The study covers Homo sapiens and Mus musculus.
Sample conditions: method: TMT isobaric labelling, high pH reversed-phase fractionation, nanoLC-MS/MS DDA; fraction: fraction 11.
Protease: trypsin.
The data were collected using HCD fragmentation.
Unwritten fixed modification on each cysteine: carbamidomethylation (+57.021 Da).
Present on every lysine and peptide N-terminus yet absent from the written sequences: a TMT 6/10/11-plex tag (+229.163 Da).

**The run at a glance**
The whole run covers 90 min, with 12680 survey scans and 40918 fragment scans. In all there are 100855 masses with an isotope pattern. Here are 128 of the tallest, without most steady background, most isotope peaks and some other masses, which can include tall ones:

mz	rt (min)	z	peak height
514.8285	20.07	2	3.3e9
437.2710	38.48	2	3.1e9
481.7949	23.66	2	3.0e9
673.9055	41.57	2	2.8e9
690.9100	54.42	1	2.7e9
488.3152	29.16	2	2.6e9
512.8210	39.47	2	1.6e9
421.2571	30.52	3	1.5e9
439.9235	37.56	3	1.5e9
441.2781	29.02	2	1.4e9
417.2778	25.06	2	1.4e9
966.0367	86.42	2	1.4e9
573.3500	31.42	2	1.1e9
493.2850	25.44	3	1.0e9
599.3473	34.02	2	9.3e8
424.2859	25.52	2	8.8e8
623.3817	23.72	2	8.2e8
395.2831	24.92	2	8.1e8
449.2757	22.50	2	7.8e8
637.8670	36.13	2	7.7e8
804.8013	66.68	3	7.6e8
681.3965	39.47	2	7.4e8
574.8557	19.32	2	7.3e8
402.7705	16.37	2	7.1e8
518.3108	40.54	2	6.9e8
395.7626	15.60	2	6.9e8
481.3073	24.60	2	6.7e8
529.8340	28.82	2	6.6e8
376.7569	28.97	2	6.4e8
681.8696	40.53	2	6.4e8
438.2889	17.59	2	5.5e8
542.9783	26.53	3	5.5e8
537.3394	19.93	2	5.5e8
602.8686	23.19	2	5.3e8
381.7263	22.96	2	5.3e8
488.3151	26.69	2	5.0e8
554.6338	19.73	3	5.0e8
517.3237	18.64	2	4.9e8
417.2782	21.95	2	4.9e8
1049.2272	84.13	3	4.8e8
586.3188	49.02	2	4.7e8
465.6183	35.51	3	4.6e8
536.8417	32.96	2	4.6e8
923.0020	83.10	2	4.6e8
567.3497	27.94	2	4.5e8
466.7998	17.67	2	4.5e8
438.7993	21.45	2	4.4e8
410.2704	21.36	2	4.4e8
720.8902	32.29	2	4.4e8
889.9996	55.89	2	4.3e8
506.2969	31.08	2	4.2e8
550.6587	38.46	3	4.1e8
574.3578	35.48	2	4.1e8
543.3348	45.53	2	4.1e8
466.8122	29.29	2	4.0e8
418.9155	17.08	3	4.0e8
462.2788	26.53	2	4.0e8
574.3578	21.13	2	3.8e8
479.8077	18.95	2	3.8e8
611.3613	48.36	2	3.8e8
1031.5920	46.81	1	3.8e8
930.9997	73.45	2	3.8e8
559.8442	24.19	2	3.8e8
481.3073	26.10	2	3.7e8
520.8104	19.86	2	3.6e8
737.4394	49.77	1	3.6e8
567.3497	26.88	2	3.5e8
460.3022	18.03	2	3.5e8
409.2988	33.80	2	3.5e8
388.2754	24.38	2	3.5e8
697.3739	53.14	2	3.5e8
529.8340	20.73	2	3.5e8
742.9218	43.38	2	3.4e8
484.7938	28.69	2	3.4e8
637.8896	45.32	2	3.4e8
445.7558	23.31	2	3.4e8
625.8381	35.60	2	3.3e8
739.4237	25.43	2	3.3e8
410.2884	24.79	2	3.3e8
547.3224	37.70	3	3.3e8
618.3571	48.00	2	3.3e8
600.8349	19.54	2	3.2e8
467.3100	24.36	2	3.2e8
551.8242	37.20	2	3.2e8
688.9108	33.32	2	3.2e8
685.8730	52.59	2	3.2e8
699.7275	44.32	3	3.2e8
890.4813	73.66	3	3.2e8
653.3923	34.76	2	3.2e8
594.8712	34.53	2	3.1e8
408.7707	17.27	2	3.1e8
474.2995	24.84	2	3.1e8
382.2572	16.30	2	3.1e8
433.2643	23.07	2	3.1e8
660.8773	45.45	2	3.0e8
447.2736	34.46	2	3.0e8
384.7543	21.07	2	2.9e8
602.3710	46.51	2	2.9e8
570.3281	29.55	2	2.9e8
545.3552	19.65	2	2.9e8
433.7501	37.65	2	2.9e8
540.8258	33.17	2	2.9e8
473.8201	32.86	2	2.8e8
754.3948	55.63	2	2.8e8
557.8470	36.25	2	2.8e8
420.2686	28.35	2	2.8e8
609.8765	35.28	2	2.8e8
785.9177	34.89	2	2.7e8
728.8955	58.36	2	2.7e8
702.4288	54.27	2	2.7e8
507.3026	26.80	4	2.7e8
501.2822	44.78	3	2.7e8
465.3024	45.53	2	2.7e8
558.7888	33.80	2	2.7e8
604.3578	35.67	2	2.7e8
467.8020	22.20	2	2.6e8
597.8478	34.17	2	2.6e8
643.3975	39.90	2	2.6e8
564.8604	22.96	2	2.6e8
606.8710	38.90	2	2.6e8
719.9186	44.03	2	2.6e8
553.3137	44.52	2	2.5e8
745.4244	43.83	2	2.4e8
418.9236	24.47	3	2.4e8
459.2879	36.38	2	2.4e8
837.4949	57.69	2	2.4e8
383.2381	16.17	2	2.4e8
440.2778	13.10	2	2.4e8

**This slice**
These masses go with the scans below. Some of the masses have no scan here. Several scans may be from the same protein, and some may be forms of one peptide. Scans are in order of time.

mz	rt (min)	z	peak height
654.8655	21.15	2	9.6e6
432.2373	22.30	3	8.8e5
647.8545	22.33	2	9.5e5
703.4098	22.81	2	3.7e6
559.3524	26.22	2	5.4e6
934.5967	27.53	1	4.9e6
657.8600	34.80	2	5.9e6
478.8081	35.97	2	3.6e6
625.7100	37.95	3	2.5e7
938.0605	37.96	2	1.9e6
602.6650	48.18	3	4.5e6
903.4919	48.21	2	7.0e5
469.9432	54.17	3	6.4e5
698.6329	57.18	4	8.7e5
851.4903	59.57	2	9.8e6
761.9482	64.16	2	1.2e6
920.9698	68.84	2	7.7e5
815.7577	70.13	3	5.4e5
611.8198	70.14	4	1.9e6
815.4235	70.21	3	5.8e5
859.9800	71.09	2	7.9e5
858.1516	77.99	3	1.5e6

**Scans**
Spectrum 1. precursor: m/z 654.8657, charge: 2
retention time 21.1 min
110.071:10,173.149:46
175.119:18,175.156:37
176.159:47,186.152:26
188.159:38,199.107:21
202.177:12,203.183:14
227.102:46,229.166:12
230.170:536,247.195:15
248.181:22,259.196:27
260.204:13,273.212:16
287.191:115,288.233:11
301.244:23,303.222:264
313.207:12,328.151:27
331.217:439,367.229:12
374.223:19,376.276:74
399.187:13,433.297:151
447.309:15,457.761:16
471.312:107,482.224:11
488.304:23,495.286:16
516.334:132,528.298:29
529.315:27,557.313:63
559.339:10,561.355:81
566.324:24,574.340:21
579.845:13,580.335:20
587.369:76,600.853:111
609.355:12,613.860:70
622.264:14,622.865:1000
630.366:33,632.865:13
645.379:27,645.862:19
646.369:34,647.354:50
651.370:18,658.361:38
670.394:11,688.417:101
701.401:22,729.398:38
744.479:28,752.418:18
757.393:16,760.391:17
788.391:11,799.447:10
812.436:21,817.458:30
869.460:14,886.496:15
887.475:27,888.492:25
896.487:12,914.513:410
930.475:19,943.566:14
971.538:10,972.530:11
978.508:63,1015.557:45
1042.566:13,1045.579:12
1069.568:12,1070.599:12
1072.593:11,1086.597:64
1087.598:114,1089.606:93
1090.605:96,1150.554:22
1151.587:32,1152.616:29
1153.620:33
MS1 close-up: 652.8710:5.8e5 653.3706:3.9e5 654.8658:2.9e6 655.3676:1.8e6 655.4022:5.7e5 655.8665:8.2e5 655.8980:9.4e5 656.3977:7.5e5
Top hit: TPETAM(ox)GK - 0.99
Peak annotations:
230.170,tag ion
303.222,a1
328.151,int. PET
331.217,b1
376.276,y1
399.187,int. PETA
433.297,y2
516.334,y3-CH4SO
529.315,a3
557.313,b3
580.335,y3
587.369,y4-CH4SO
622.865,precursor-CH4SO^2
630.366,a4
645.862,precursor-H2O^2
651.370,y4
658.361,b4
688.417,y5-CH4SO
701.401,a5
729.398,b5
752.418,y5
812.436,b6-CH4SO
817.458,y6-CH4SO
869.460,b7-CH4SO
914.513,y7-CH4SO
978.508,y7

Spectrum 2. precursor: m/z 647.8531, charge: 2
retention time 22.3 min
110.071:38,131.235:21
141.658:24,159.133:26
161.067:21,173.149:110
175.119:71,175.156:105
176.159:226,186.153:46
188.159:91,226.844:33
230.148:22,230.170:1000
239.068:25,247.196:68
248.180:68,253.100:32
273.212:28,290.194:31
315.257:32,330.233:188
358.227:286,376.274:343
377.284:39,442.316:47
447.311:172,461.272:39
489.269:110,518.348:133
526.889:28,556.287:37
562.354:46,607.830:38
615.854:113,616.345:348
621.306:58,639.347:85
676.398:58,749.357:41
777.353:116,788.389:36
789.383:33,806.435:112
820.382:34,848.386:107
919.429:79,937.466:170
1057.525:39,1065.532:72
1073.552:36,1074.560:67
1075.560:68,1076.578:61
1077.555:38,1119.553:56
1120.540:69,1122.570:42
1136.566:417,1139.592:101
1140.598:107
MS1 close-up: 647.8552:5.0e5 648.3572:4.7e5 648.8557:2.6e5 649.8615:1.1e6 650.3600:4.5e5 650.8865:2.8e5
Top hit: QMCQAAK - 0.99
Peak annotations:
230.170,tag ion
330.233,a1
358.227,b1
376.274,y1
447.311,y2
461.272,a2
489.269,b2
518.348,y3
621.306,a3
749.357,a4
777.353,b4
806.435,y5
848.386,b5
919.429,b6

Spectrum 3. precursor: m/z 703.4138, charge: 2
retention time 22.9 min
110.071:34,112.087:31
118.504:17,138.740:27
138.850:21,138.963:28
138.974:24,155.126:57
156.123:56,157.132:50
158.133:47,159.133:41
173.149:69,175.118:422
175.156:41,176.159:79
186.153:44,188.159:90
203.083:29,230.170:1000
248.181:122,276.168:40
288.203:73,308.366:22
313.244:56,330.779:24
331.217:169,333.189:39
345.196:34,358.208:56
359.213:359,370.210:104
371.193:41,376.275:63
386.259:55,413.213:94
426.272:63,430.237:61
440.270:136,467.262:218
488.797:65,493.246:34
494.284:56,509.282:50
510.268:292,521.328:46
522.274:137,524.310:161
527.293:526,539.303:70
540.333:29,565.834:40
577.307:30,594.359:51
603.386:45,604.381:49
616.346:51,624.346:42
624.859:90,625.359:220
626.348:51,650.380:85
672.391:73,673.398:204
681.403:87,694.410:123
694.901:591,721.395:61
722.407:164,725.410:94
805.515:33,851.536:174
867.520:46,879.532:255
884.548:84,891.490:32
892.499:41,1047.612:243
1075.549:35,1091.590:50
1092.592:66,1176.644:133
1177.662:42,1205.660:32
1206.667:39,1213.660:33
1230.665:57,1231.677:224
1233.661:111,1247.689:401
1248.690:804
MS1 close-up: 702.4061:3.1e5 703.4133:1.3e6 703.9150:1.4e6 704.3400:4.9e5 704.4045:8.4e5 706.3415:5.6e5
Top hit: EYKPPGTR - 0.99
Peak annotations:
112.087,R-NH3 immonium
175.118,y1
230.170,tag ion
276.168,y2
331.217,a1
333.189,y3
359.213,b1
413.213,y4-NH3
430.237,y4
488.797,b4^2
494.284,a2
509.282,y5-H2O
510.268,y5-NH3
522.274,b2
524.310,y7^2
527.293,y5
565.834,b6^2
694.410,precursor-H2O^2
694.901,precursor-NH3^2
851.536,a3
867.520,y6-NH3
879.532,b3
884.548,y6
1047.612,y7

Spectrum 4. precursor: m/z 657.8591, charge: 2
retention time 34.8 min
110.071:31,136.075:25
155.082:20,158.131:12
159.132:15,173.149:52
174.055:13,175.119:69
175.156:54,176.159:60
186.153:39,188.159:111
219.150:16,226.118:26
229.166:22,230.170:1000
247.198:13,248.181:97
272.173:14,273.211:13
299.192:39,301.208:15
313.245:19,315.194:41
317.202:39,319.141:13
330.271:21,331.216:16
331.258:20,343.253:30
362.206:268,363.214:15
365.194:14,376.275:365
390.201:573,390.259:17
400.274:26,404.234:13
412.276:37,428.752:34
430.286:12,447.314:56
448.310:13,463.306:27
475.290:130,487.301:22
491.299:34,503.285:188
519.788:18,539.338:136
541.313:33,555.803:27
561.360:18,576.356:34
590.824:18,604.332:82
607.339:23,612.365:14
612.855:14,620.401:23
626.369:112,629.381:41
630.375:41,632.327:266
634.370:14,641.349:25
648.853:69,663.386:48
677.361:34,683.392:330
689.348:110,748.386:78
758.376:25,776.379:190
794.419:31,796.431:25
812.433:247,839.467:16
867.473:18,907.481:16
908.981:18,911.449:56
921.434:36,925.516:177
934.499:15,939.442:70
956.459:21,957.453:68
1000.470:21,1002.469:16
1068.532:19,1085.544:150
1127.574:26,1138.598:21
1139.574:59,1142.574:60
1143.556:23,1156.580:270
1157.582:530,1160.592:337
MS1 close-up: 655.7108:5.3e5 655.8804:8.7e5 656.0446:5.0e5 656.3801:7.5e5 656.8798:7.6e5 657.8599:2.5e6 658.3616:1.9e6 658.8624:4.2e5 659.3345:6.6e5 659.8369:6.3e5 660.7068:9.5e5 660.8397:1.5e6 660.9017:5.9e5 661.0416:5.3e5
Top hit: CIEGSYK - 0.99
Peak annotations:
136.075,Y immonium
230.170,tag ion
362.206,a1
376.275,y1
390.201,b1
475.290,a2
503.285,b2
539.338,y2
604.332,a3
626.369,y3
632.327,b3
648.853,precursor-H2O^2
683.392,y4
689.348,b4
748.386,a5
758.376,b5-H2O
776.379,b5
794.419,y5-H2O
812.433,y5
911.449,a6
921.434,b6-H2O
925.516,y6
939.442,b6

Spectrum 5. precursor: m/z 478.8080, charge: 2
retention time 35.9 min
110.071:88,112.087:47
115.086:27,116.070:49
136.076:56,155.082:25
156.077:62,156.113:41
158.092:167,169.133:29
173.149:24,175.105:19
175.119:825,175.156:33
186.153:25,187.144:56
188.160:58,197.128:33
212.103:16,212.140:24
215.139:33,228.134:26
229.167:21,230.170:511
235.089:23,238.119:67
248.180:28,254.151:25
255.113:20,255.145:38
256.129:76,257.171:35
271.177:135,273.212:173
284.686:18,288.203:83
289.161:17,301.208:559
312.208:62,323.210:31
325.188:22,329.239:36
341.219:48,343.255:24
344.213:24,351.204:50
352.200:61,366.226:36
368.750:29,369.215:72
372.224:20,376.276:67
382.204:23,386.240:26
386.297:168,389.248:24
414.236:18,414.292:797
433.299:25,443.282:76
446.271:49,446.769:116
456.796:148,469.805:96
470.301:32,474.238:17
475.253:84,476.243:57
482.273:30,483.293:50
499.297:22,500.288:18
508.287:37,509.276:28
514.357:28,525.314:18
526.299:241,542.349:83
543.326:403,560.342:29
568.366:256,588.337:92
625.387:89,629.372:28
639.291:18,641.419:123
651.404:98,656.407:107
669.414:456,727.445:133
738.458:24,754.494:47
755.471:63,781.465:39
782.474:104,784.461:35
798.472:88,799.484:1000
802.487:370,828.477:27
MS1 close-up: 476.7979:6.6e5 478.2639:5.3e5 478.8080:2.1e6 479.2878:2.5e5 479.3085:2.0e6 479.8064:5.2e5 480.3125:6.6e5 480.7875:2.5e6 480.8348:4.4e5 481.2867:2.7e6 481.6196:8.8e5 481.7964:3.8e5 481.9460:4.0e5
Top hit: ALPGTLR - 0.95
Peak annotations:
112.087,R-NH3 immonium
155.082,int. PG
158.092,y1-NH3
175.119,y1
187.144,int. TL-CO
197.128,int. TL-H2O
215.139,int. TL
230.170,tag ion
238.119,int. PGT-H2O
256.129,int. PGT
271.177,y2-NH3
273.212,a1
288.203,y2
301.208,b1
369.215,int. LPGT
372.224,y3-NH3
386.297,a2
389.248,y3
414.292,b2
446.271,y4
469.805,precursor-H2O^2
470.301,precursor-NH3^2
525.314,y5-H2O
526.299,y5-NH3
543.326,y5
568.366,b4
641.419,a5
651.404,b5-H2O
656.407,y6
669.414,b5

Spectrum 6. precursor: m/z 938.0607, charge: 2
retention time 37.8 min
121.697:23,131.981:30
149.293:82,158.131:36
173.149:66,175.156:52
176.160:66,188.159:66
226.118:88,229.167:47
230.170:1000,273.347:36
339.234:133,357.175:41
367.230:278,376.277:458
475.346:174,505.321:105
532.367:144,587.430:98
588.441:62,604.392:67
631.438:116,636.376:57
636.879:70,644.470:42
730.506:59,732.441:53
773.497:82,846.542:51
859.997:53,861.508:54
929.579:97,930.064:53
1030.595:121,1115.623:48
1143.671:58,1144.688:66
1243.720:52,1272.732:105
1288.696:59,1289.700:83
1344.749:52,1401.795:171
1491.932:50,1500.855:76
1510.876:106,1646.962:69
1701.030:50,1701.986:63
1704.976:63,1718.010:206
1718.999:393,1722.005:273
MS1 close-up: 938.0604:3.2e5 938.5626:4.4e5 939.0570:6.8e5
Top hit: KGEQELQEVK - 0.99
Peak annotations:
230.170,tag ion
357.175,int. QEV
376.277,y1
475.346,y2
587.430,b1
604.392,y3
636.376,b7^2
636.879,b7^2 13C
732.441,y4
773.497,b3
1030.595,b5
1143.671,b6
1288.696,y9
1289.700,y9 13C

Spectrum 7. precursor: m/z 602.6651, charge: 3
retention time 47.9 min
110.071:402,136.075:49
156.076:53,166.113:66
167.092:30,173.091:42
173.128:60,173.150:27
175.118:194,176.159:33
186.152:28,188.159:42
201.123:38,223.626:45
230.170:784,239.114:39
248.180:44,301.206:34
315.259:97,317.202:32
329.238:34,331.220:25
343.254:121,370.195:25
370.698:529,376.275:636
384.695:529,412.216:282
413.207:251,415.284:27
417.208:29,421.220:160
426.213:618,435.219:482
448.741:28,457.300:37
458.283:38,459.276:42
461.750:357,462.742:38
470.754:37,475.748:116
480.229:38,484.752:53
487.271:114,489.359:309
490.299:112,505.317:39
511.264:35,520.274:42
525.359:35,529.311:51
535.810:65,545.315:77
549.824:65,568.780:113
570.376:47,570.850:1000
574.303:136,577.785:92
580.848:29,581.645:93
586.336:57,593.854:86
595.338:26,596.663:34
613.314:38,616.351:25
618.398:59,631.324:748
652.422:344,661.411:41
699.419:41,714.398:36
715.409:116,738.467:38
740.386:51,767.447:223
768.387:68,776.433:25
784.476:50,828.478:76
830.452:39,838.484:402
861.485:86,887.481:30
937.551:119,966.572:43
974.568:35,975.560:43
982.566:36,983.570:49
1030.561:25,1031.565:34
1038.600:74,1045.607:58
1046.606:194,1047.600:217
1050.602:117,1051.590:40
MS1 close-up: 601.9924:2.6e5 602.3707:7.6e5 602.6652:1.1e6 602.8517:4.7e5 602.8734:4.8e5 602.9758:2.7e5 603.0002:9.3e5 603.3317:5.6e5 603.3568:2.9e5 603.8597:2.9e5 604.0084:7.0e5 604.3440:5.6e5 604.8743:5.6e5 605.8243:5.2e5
Top hit: AGESGHTVADYLK - 0.99
Peak annotations:
110.071,H immonium
136.075,Y immonium
173.128,int. TV-CO
201.123,int. TV
230.170,tag ion
239.114,int. HT
301.206,b1
376.275,y1
384.695,b6^2
426.213,b7-H2O^2
435.219,b7^2
459.276,a3
475.748,b8-H2O^2
484.752,b8^2
487.271,b3
489.359,y2
511.264,b9-H2O^2
520.274,b9^2
568.780,b10-H2O^2
574.303,b4
577.785,b10^2
596.663,precursor-H2O^3
613.314,b5-H2O
631.324,b5
652.422,y3
740.386,a6
767.447,y4
768.387,b6
838.484,y5
937.551,y6
1038.600,y7

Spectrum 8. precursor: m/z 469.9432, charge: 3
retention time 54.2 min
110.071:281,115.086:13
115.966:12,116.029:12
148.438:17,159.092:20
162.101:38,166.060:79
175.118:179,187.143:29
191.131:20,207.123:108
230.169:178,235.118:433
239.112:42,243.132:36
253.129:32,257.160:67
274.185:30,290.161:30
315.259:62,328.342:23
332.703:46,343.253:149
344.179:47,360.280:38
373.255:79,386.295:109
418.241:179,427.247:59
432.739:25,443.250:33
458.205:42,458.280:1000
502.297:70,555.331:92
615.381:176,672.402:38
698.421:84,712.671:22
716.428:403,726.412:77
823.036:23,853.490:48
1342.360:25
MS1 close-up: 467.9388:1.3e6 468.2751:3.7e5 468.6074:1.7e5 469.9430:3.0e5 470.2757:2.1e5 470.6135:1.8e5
Top hit: LDPHTLEVVR - 0.99
Peak annotations:
110.071,H immonium
175.118,y1
207.123,int. PH-CO
230.169,tag ion
235.118,int. PH
239.112,int. HT
243.132,int. LE
257.160,y2-NH3
274.185,y2
315.259,a1
343.253,b1
344.179,int. TLE
373.255,y3
418.241,y7-H2O^2
427.247,y7^2
443.250,int. TLEV
458.280,b2
502.297,y4
555.331,b3
615.381,y5
698.421,y6-H2O
716.428,y6
853.490,y7

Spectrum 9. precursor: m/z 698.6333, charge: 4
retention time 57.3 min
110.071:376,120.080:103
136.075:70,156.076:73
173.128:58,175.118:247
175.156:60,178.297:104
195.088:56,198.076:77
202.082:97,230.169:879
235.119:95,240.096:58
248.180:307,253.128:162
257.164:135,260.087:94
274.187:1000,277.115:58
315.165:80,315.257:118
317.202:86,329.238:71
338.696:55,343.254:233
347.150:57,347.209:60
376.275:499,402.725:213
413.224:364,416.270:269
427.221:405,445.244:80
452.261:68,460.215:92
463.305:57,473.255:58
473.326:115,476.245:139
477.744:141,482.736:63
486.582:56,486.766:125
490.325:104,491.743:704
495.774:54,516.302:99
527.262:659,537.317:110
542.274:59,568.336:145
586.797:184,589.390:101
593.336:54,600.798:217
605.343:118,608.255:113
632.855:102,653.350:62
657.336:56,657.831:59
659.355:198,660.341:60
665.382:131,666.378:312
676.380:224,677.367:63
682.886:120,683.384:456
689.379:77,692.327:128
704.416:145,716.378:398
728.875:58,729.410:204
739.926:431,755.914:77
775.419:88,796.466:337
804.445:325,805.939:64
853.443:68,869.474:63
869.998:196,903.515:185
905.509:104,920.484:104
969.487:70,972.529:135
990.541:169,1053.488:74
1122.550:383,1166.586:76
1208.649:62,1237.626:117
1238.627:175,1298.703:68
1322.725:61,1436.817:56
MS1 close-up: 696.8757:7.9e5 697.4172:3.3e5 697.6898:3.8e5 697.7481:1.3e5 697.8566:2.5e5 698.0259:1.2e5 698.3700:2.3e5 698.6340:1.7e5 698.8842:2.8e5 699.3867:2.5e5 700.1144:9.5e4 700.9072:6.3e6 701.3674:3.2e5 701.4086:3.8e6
Top hit: VGGTDGHEAFLLTEGSEEKK - 0.99
Peak annotations:
110.071,H immonium
120.080,F immonium
230.169,tag ion
329.238,b1
376.275,y1
427.221,b7^2
482.736,b8-H2O^2
491.743,b8^2
527.262,b9^2
568.336,y6^2
600.798,b10^2
632.855,y7^2
657.336,b11^2
659.355,b5
683.384,y8^2
716.378,b6
739.926,y9^2
796.466,y10^2
853.443,b7
869.998,y11^2

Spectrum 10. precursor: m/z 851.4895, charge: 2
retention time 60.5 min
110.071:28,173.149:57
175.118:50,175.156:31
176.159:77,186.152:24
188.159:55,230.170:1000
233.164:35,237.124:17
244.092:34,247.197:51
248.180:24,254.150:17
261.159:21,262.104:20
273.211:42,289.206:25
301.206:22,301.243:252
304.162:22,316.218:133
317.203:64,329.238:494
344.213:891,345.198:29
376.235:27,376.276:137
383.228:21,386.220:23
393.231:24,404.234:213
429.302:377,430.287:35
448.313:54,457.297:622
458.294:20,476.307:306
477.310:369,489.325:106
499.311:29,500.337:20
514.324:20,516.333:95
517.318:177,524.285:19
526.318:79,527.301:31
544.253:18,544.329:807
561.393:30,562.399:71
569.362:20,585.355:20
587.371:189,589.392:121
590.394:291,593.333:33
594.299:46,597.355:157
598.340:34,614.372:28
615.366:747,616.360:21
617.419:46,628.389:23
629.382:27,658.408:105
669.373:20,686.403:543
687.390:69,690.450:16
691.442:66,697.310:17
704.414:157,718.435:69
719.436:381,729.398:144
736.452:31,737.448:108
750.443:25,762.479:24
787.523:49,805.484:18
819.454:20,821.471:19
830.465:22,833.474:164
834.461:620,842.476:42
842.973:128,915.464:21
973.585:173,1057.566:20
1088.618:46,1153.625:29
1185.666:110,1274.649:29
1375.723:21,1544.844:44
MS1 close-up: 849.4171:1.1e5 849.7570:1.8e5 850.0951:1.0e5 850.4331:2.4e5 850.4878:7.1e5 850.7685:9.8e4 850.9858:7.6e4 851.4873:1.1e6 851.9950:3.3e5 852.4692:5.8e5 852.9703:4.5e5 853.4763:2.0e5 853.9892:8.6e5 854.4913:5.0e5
Top hit: SSLPN(deam)GEGLQLK - 0.70; other - 0.30
Peak annotations:
230.170,tag ion
289.206,a1
317.203,b1
376.235,a2
376.276,y1
386.220,b2-H2O
404.234,b2
489.325,a3
499.311,b3-H2O
517.318,b3
593.333,y9^2
614.372,b4
617.419,y3
729.398,b5
787.523,y5
842.973,precursor-NH3^2
915.464,b7
973.585,y7
1088.618,y8
1185.666,y9

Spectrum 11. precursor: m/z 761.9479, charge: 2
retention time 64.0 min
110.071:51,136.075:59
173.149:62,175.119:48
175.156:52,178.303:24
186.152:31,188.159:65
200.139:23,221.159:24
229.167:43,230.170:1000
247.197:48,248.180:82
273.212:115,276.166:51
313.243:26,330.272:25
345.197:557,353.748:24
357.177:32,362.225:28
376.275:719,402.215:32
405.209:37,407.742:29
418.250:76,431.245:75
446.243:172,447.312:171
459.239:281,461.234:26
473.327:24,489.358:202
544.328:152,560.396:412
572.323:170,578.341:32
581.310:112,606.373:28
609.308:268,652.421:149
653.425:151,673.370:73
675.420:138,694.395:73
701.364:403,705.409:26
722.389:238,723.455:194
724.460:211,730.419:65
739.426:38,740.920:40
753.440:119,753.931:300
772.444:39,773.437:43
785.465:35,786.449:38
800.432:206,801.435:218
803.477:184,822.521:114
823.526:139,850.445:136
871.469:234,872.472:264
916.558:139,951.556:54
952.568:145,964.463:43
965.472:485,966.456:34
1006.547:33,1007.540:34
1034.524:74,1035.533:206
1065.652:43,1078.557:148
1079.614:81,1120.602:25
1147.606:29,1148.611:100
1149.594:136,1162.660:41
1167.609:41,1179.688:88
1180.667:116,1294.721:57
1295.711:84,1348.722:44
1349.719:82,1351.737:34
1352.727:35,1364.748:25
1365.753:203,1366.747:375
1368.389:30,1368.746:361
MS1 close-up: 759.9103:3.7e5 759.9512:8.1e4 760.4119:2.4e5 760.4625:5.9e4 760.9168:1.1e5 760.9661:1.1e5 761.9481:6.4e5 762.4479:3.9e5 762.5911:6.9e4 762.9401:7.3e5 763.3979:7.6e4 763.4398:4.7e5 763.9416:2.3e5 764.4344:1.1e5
Top hit: DNIEVAYLK - 0.99
Peak annotations:
136.075,Y immonium
230.170,tag ion
345.197,b1
357.177,int. NIE
376.275,y1
431.245,a2
459.239,b2
489.358,y2
544.328,a3
572.323,b3
652.421,y3
673.370,a4
701.364,b4
723.455,y4
753.440,precursor-NH3^2
800.432,b5
822.521,y5
871.469,b6
1034.524,b7
1147.606,b8
Probably co-isolated: DTYLQDLAK/2 at m/z 762.94, with b2 446.243, y2 447.312, y3 560.396, b3 609.308, y4 675.420, b4 722.389, y5 803.477, b5 850.445, y6 916.558, b6 965.472, b7 1078.557, b8 1149.594, y8 1180.667

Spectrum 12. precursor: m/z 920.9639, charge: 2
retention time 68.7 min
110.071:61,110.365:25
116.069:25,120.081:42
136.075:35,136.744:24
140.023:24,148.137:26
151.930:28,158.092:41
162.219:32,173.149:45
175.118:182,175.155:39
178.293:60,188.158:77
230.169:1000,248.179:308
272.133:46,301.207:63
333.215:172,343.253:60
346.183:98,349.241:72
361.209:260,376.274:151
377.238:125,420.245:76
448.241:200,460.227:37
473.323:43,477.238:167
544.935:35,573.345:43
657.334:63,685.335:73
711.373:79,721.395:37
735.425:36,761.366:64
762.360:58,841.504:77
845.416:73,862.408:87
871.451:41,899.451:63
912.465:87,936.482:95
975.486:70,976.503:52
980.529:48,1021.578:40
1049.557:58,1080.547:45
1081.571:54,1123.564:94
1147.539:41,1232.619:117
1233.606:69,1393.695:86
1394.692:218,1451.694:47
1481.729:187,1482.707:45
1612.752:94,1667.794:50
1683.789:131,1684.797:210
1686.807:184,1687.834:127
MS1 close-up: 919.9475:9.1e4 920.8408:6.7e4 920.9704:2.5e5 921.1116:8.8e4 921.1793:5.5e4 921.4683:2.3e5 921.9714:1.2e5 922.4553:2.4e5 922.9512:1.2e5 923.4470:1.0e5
Top hit: MSPSETLFLESTNR - 0.60; other - 0.40
Peak annotations:
120.081,F immonium
158.092,y1-NH3
175.118,y1
230.169,tag ion
272.133,y2-NH3
333.215,a1
361.209,b1
420.245,a2
448.241,b2
477.238,y4
761.366,b5
862.408,b6
912.465,precursor-NH3^2
975.486,b7
1080.547,y9
1393.695,y12
1451.694,b11

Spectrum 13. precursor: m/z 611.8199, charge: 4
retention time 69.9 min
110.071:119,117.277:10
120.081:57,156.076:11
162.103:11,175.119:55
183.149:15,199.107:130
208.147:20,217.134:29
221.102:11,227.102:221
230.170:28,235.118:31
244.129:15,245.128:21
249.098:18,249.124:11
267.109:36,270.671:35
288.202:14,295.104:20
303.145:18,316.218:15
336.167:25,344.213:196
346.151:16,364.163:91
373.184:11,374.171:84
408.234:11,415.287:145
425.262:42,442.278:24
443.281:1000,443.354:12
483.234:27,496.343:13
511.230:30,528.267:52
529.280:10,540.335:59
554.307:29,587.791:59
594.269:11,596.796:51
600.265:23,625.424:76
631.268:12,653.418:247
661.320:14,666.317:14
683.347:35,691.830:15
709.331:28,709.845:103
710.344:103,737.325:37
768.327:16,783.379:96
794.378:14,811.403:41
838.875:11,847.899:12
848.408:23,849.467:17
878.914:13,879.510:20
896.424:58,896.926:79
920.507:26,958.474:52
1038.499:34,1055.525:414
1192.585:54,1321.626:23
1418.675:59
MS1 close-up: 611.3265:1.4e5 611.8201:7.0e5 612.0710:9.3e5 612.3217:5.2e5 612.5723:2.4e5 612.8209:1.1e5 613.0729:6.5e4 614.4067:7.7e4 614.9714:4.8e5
Top hit: NVPLPEFPEHPFQEEHLR - 0.99
Peak annotations:
110.071,H immonium
120.081,F immonium
175.119,y1
199.107,int. PE-CO
217.134,int. FP-CO
227.102,int. PE
230.170,tag ion
235.118,int. HP
245.128,int. FP
249.098,int. EH-H2O
267.109,int. EH
288.202,y2
316.218,a1
344.213,b1
346.151,int. PEH-H2O
364.163,int. PEH
373.184,int. PFQ
374.171,int. PEF
408.234,y3-NH3
415.287,a2
425.262,y3
443.281,b2
511.230,int. FPEH
528.267,y8^2
540.335,b3
554.307,y4
587.791,y9-H2O^2
596.796,y9^2
600.265,int. PEFPE
625.424,a4
631.268,int. PFQEE
653.418,b4
661.320,y10^2
666.317,y5-NH3
683.347,y5
709.845,y11^2
710.344,y11^2 13C
737.325,int. PEFPEH
768.327,int. PFQEEH
783.379,y12^2
794.378,y6-NH3
811.403,y6
847.899,y13^2
848.408,y13^2 13C
879.510,b6
896.424,y14^2
896.926,y14^2 13C
958.474,y7
1038.499,y8-NH3
1055.525,y8
1192.585,y9
1321.626,y10
1418.675,y11

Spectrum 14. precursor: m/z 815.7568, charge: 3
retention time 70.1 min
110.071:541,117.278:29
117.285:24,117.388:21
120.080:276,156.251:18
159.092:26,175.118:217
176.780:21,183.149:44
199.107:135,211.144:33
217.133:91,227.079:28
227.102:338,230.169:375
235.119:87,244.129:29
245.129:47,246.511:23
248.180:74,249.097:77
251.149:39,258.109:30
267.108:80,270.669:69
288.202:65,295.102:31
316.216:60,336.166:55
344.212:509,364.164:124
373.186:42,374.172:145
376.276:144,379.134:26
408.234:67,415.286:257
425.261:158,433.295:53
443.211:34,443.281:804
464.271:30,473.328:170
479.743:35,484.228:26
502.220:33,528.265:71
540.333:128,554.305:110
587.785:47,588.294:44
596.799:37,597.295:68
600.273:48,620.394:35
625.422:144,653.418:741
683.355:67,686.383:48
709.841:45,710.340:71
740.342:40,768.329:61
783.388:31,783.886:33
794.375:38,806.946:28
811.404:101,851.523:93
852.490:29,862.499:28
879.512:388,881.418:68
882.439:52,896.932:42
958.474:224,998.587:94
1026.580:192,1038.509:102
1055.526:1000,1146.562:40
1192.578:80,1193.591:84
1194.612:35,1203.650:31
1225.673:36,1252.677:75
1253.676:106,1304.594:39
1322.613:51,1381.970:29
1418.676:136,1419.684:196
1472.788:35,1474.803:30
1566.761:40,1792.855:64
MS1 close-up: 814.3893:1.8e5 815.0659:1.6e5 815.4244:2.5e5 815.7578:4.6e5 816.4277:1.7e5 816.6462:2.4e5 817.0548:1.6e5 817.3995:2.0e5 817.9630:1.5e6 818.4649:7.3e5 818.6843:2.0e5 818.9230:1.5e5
Top hit: NVPLPEFPEHPFQEEHLR as its M+1 isotope - 0.99
Peak annotations:
110.071,H immonium
120.080,F immonium
175.118,y1
183.149,int. PL-CO
199.107,int. PE-CO
211.144,int. PL
217.133,int. FP-CO
227.102,int. PE
230.169,tag ion
235.119,int. HP
245.129,int. FP
249.097,int. EH-H2O
251.149,int. HL
258.109,int. QE
267.108,int. EH
288.202,y2
316.216,a1
344.212,b1
364.164,int. PEH
373.186,int. PFQ
374.172,int. PEF
408.234,y3-NH3
415.286,a2
425.261,y3
443.281,b2
479.743,y7^2
528.265,y8^2
540.333,b3
554.305,y4
587.785,y9-H2O^2
596.799,y9^2
625.422,a4
653.418,b4
709.841,y11^2
710.340,y11^2 13C
768.329,int. PFQEEH
794.375,y6-NH3
811.404,y6
851.523,a6
879.512,b6
958.474,y7
998.587,a7
1026.580,b7
1038.509,y8-NH3
1055.526,y8
1192.578,y9
1193.591,y9 13C
1252.677,b9
1253.676,b9 13C
1304.594,y10-NH3
1418.676,y11
1419.684,y11 13C

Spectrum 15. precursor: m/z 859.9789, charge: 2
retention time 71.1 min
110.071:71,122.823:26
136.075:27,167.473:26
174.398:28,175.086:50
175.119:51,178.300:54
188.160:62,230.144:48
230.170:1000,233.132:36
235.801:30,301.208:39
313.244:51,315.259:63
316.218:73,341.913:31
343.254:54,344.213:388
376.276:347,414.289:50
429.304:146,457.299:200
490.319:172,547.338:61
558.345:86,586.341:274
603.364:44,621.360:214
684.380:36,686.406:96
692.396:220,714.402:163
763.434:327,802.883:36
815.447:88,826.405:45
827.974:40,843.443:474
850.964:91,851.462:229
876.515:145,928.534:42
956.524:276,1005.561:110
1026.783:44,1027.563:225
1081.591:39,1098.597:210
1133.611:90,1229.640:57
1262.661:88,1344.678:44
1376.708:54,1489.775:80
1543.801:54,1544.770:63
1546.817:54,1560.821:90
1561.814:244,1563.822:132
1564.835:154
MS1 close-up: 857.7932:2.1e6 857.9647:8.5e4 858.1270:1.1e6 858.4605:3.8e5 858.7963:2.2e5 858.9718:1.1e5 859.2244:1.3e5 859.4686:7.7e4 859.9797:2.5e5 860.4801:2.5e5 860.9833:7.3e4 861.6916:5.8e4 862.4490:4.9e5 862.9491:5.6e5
Top hit: NLEQEIAAMNK - 0.99
Peak annotations:
230.170,tag ion
316.218,a1
344.213,b1
376.276,y1
429.304,a2
457.299,b2
490.319,y2
558.345,a3
586.341,b3
621.360,y3
686.406,a4
692.396,y4
714.402,b4
763.434,y5
815.447,a5
843.443,b5
851.462,precursor-NH3^2
876.515,y6
928.534,a6
956.524,b6
1005.561,y7
1027.563,b7
1098.597,b8
1133.611,y8
1229.640,b9
1262.661,y9

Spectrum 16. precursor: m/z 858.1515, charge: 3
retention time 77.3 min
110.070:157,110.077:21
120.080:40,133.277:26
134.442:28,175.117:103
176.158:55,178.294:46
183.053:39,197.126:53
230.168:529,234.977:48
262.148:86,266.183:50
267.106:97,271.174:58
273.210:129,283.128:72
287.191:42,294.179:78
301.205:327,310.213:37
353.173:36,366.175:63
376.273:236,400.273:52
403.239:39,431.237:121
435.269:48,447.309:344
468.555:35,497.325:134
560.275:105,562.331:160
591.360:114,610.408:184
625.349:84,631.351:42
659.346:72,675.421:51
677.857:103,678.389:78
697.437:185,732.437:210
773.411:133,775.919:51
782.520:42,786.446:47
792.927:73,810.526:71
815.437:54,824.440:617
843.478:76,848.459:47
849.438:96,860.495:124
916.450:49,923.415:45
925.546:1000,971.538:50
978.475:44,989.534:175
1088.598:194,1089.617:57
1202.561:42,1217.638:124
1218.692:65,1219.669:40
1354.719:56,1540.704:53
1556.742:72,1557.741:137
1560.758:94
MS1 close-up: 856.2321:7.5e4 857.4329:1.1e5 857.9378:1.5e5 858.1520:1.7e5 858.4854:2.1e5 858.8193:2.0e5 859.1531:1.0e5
Top hit: APVLSIDPPVHEVEQGIDAK - 0.99
Peak annotations:
110.070,H immonium
197.126,int. PV
230.168,tag ion
267.106,int. HE
273.210,a1
294.179,int. PPV
301.205,b1
366.175,int. VHE
376.273,y1
431.237,int. PPVH
447.309,y2
497.325,b3
560.275,int. PPVHE
562.331,y3
610.408,b4
625.349,int. PVLSID
659.346,int. PPVHEV
675.421,y4
677.857,y10^2
678.389,b11^2
697.437,b5
732.437,y5
775.919,y12^2
810.526,b6
815.437,y13-H2O^2
824.440,y13^2
843.478,y6-NH3
860.495,y6
925.546,b7
971.538,y7-H2O
989.534,y7
1088.598,y8
1217.638,y9
1354.719,y10

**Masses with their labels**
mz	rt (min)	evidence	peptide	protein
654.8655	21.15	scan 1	TPETAM(ox)GK	Slc1a4
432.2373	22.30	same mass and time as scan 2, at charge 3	QMCQAAK	Mtrex
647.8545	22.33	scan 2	QMCQAAK	Mtrex
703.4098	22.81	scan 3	EYKPPGTR	Dyrk1a
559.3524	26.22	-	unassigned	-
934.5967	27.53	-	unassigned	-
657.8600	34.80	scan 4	CIEGSYK	Atrn
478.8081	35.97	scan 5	ALPGTLR	Ide (or a close relative)
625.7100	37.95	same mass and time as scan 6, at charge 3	KGEQELQEVK	Slc1a4
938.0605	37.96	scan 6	KGEQELQEVK	Slc1a4
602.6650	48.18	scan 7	AGESGHTVADYLK	Dyrk1a
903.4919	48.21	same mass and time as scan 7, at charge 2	AGESGHTVADYLK	Dyrk1a
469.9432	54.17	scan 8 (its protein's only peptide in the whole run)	LDPHTLEVVR	Olfm2 (rests on one peptide)
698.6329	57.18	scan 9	VGGTDGHEAFLLTEGSEEKK	Mfn2
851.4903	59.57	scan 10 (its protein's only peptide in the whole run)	SSLPN(deam)GEGLQLK (uncertain)	Ppm1h, if the peptide is right (rests on one peptide)
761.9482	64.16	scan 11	DNIEVAYLK	Ide
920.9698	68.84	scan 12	MSPSETLFLESTNR (uncertain)	Rragd, if the peptide is right
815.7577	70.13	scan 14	NVPLPEFPEHPFQEEHLR as its M+1 isotope	Ide
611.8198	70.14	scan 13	NVPLPEFPEHPFQEEHLR	Ide
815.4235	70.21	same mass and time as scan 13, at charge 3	NVPLPEFPEHPFQEEHLR	Ide
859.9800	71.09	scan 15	NLEQEIAAMNK	Mfn2
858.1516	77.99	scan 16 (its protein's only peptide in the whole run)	APVLSIDPPVHEVEQGIDAK	Edc3 (rests on one peptide)

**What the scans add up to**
- Scans 1 and 6: 2 peptides of Neutral amino acid transporter A (Slc1a4, O35874). These scans cover residues 24-31 and 484-493 of its 532 residues.
- Scans 3 and 7: 2 peptides of Dual specificity tyrosine-phosphorylation-regulated kinase 1A (Dyrk1a, Q61214). These scans cover residues 414-421 and 439-451 of its 763 residues.
- Scans 5, 11, 13 and 14: 3 peptides of Insulin-degrading enzyme (Ide, Q9JHR7). These scans cover residues 12-18, 282-299 and 921-929 of its 1019 residues. 1 of the peptides could also come from a close relative.
- Scans 9 and 15: 2 peptides of Mitofusin-2 (Mfn2, Q80U63). These scans cover residues 136-155 and 709-719 of its 757 residues.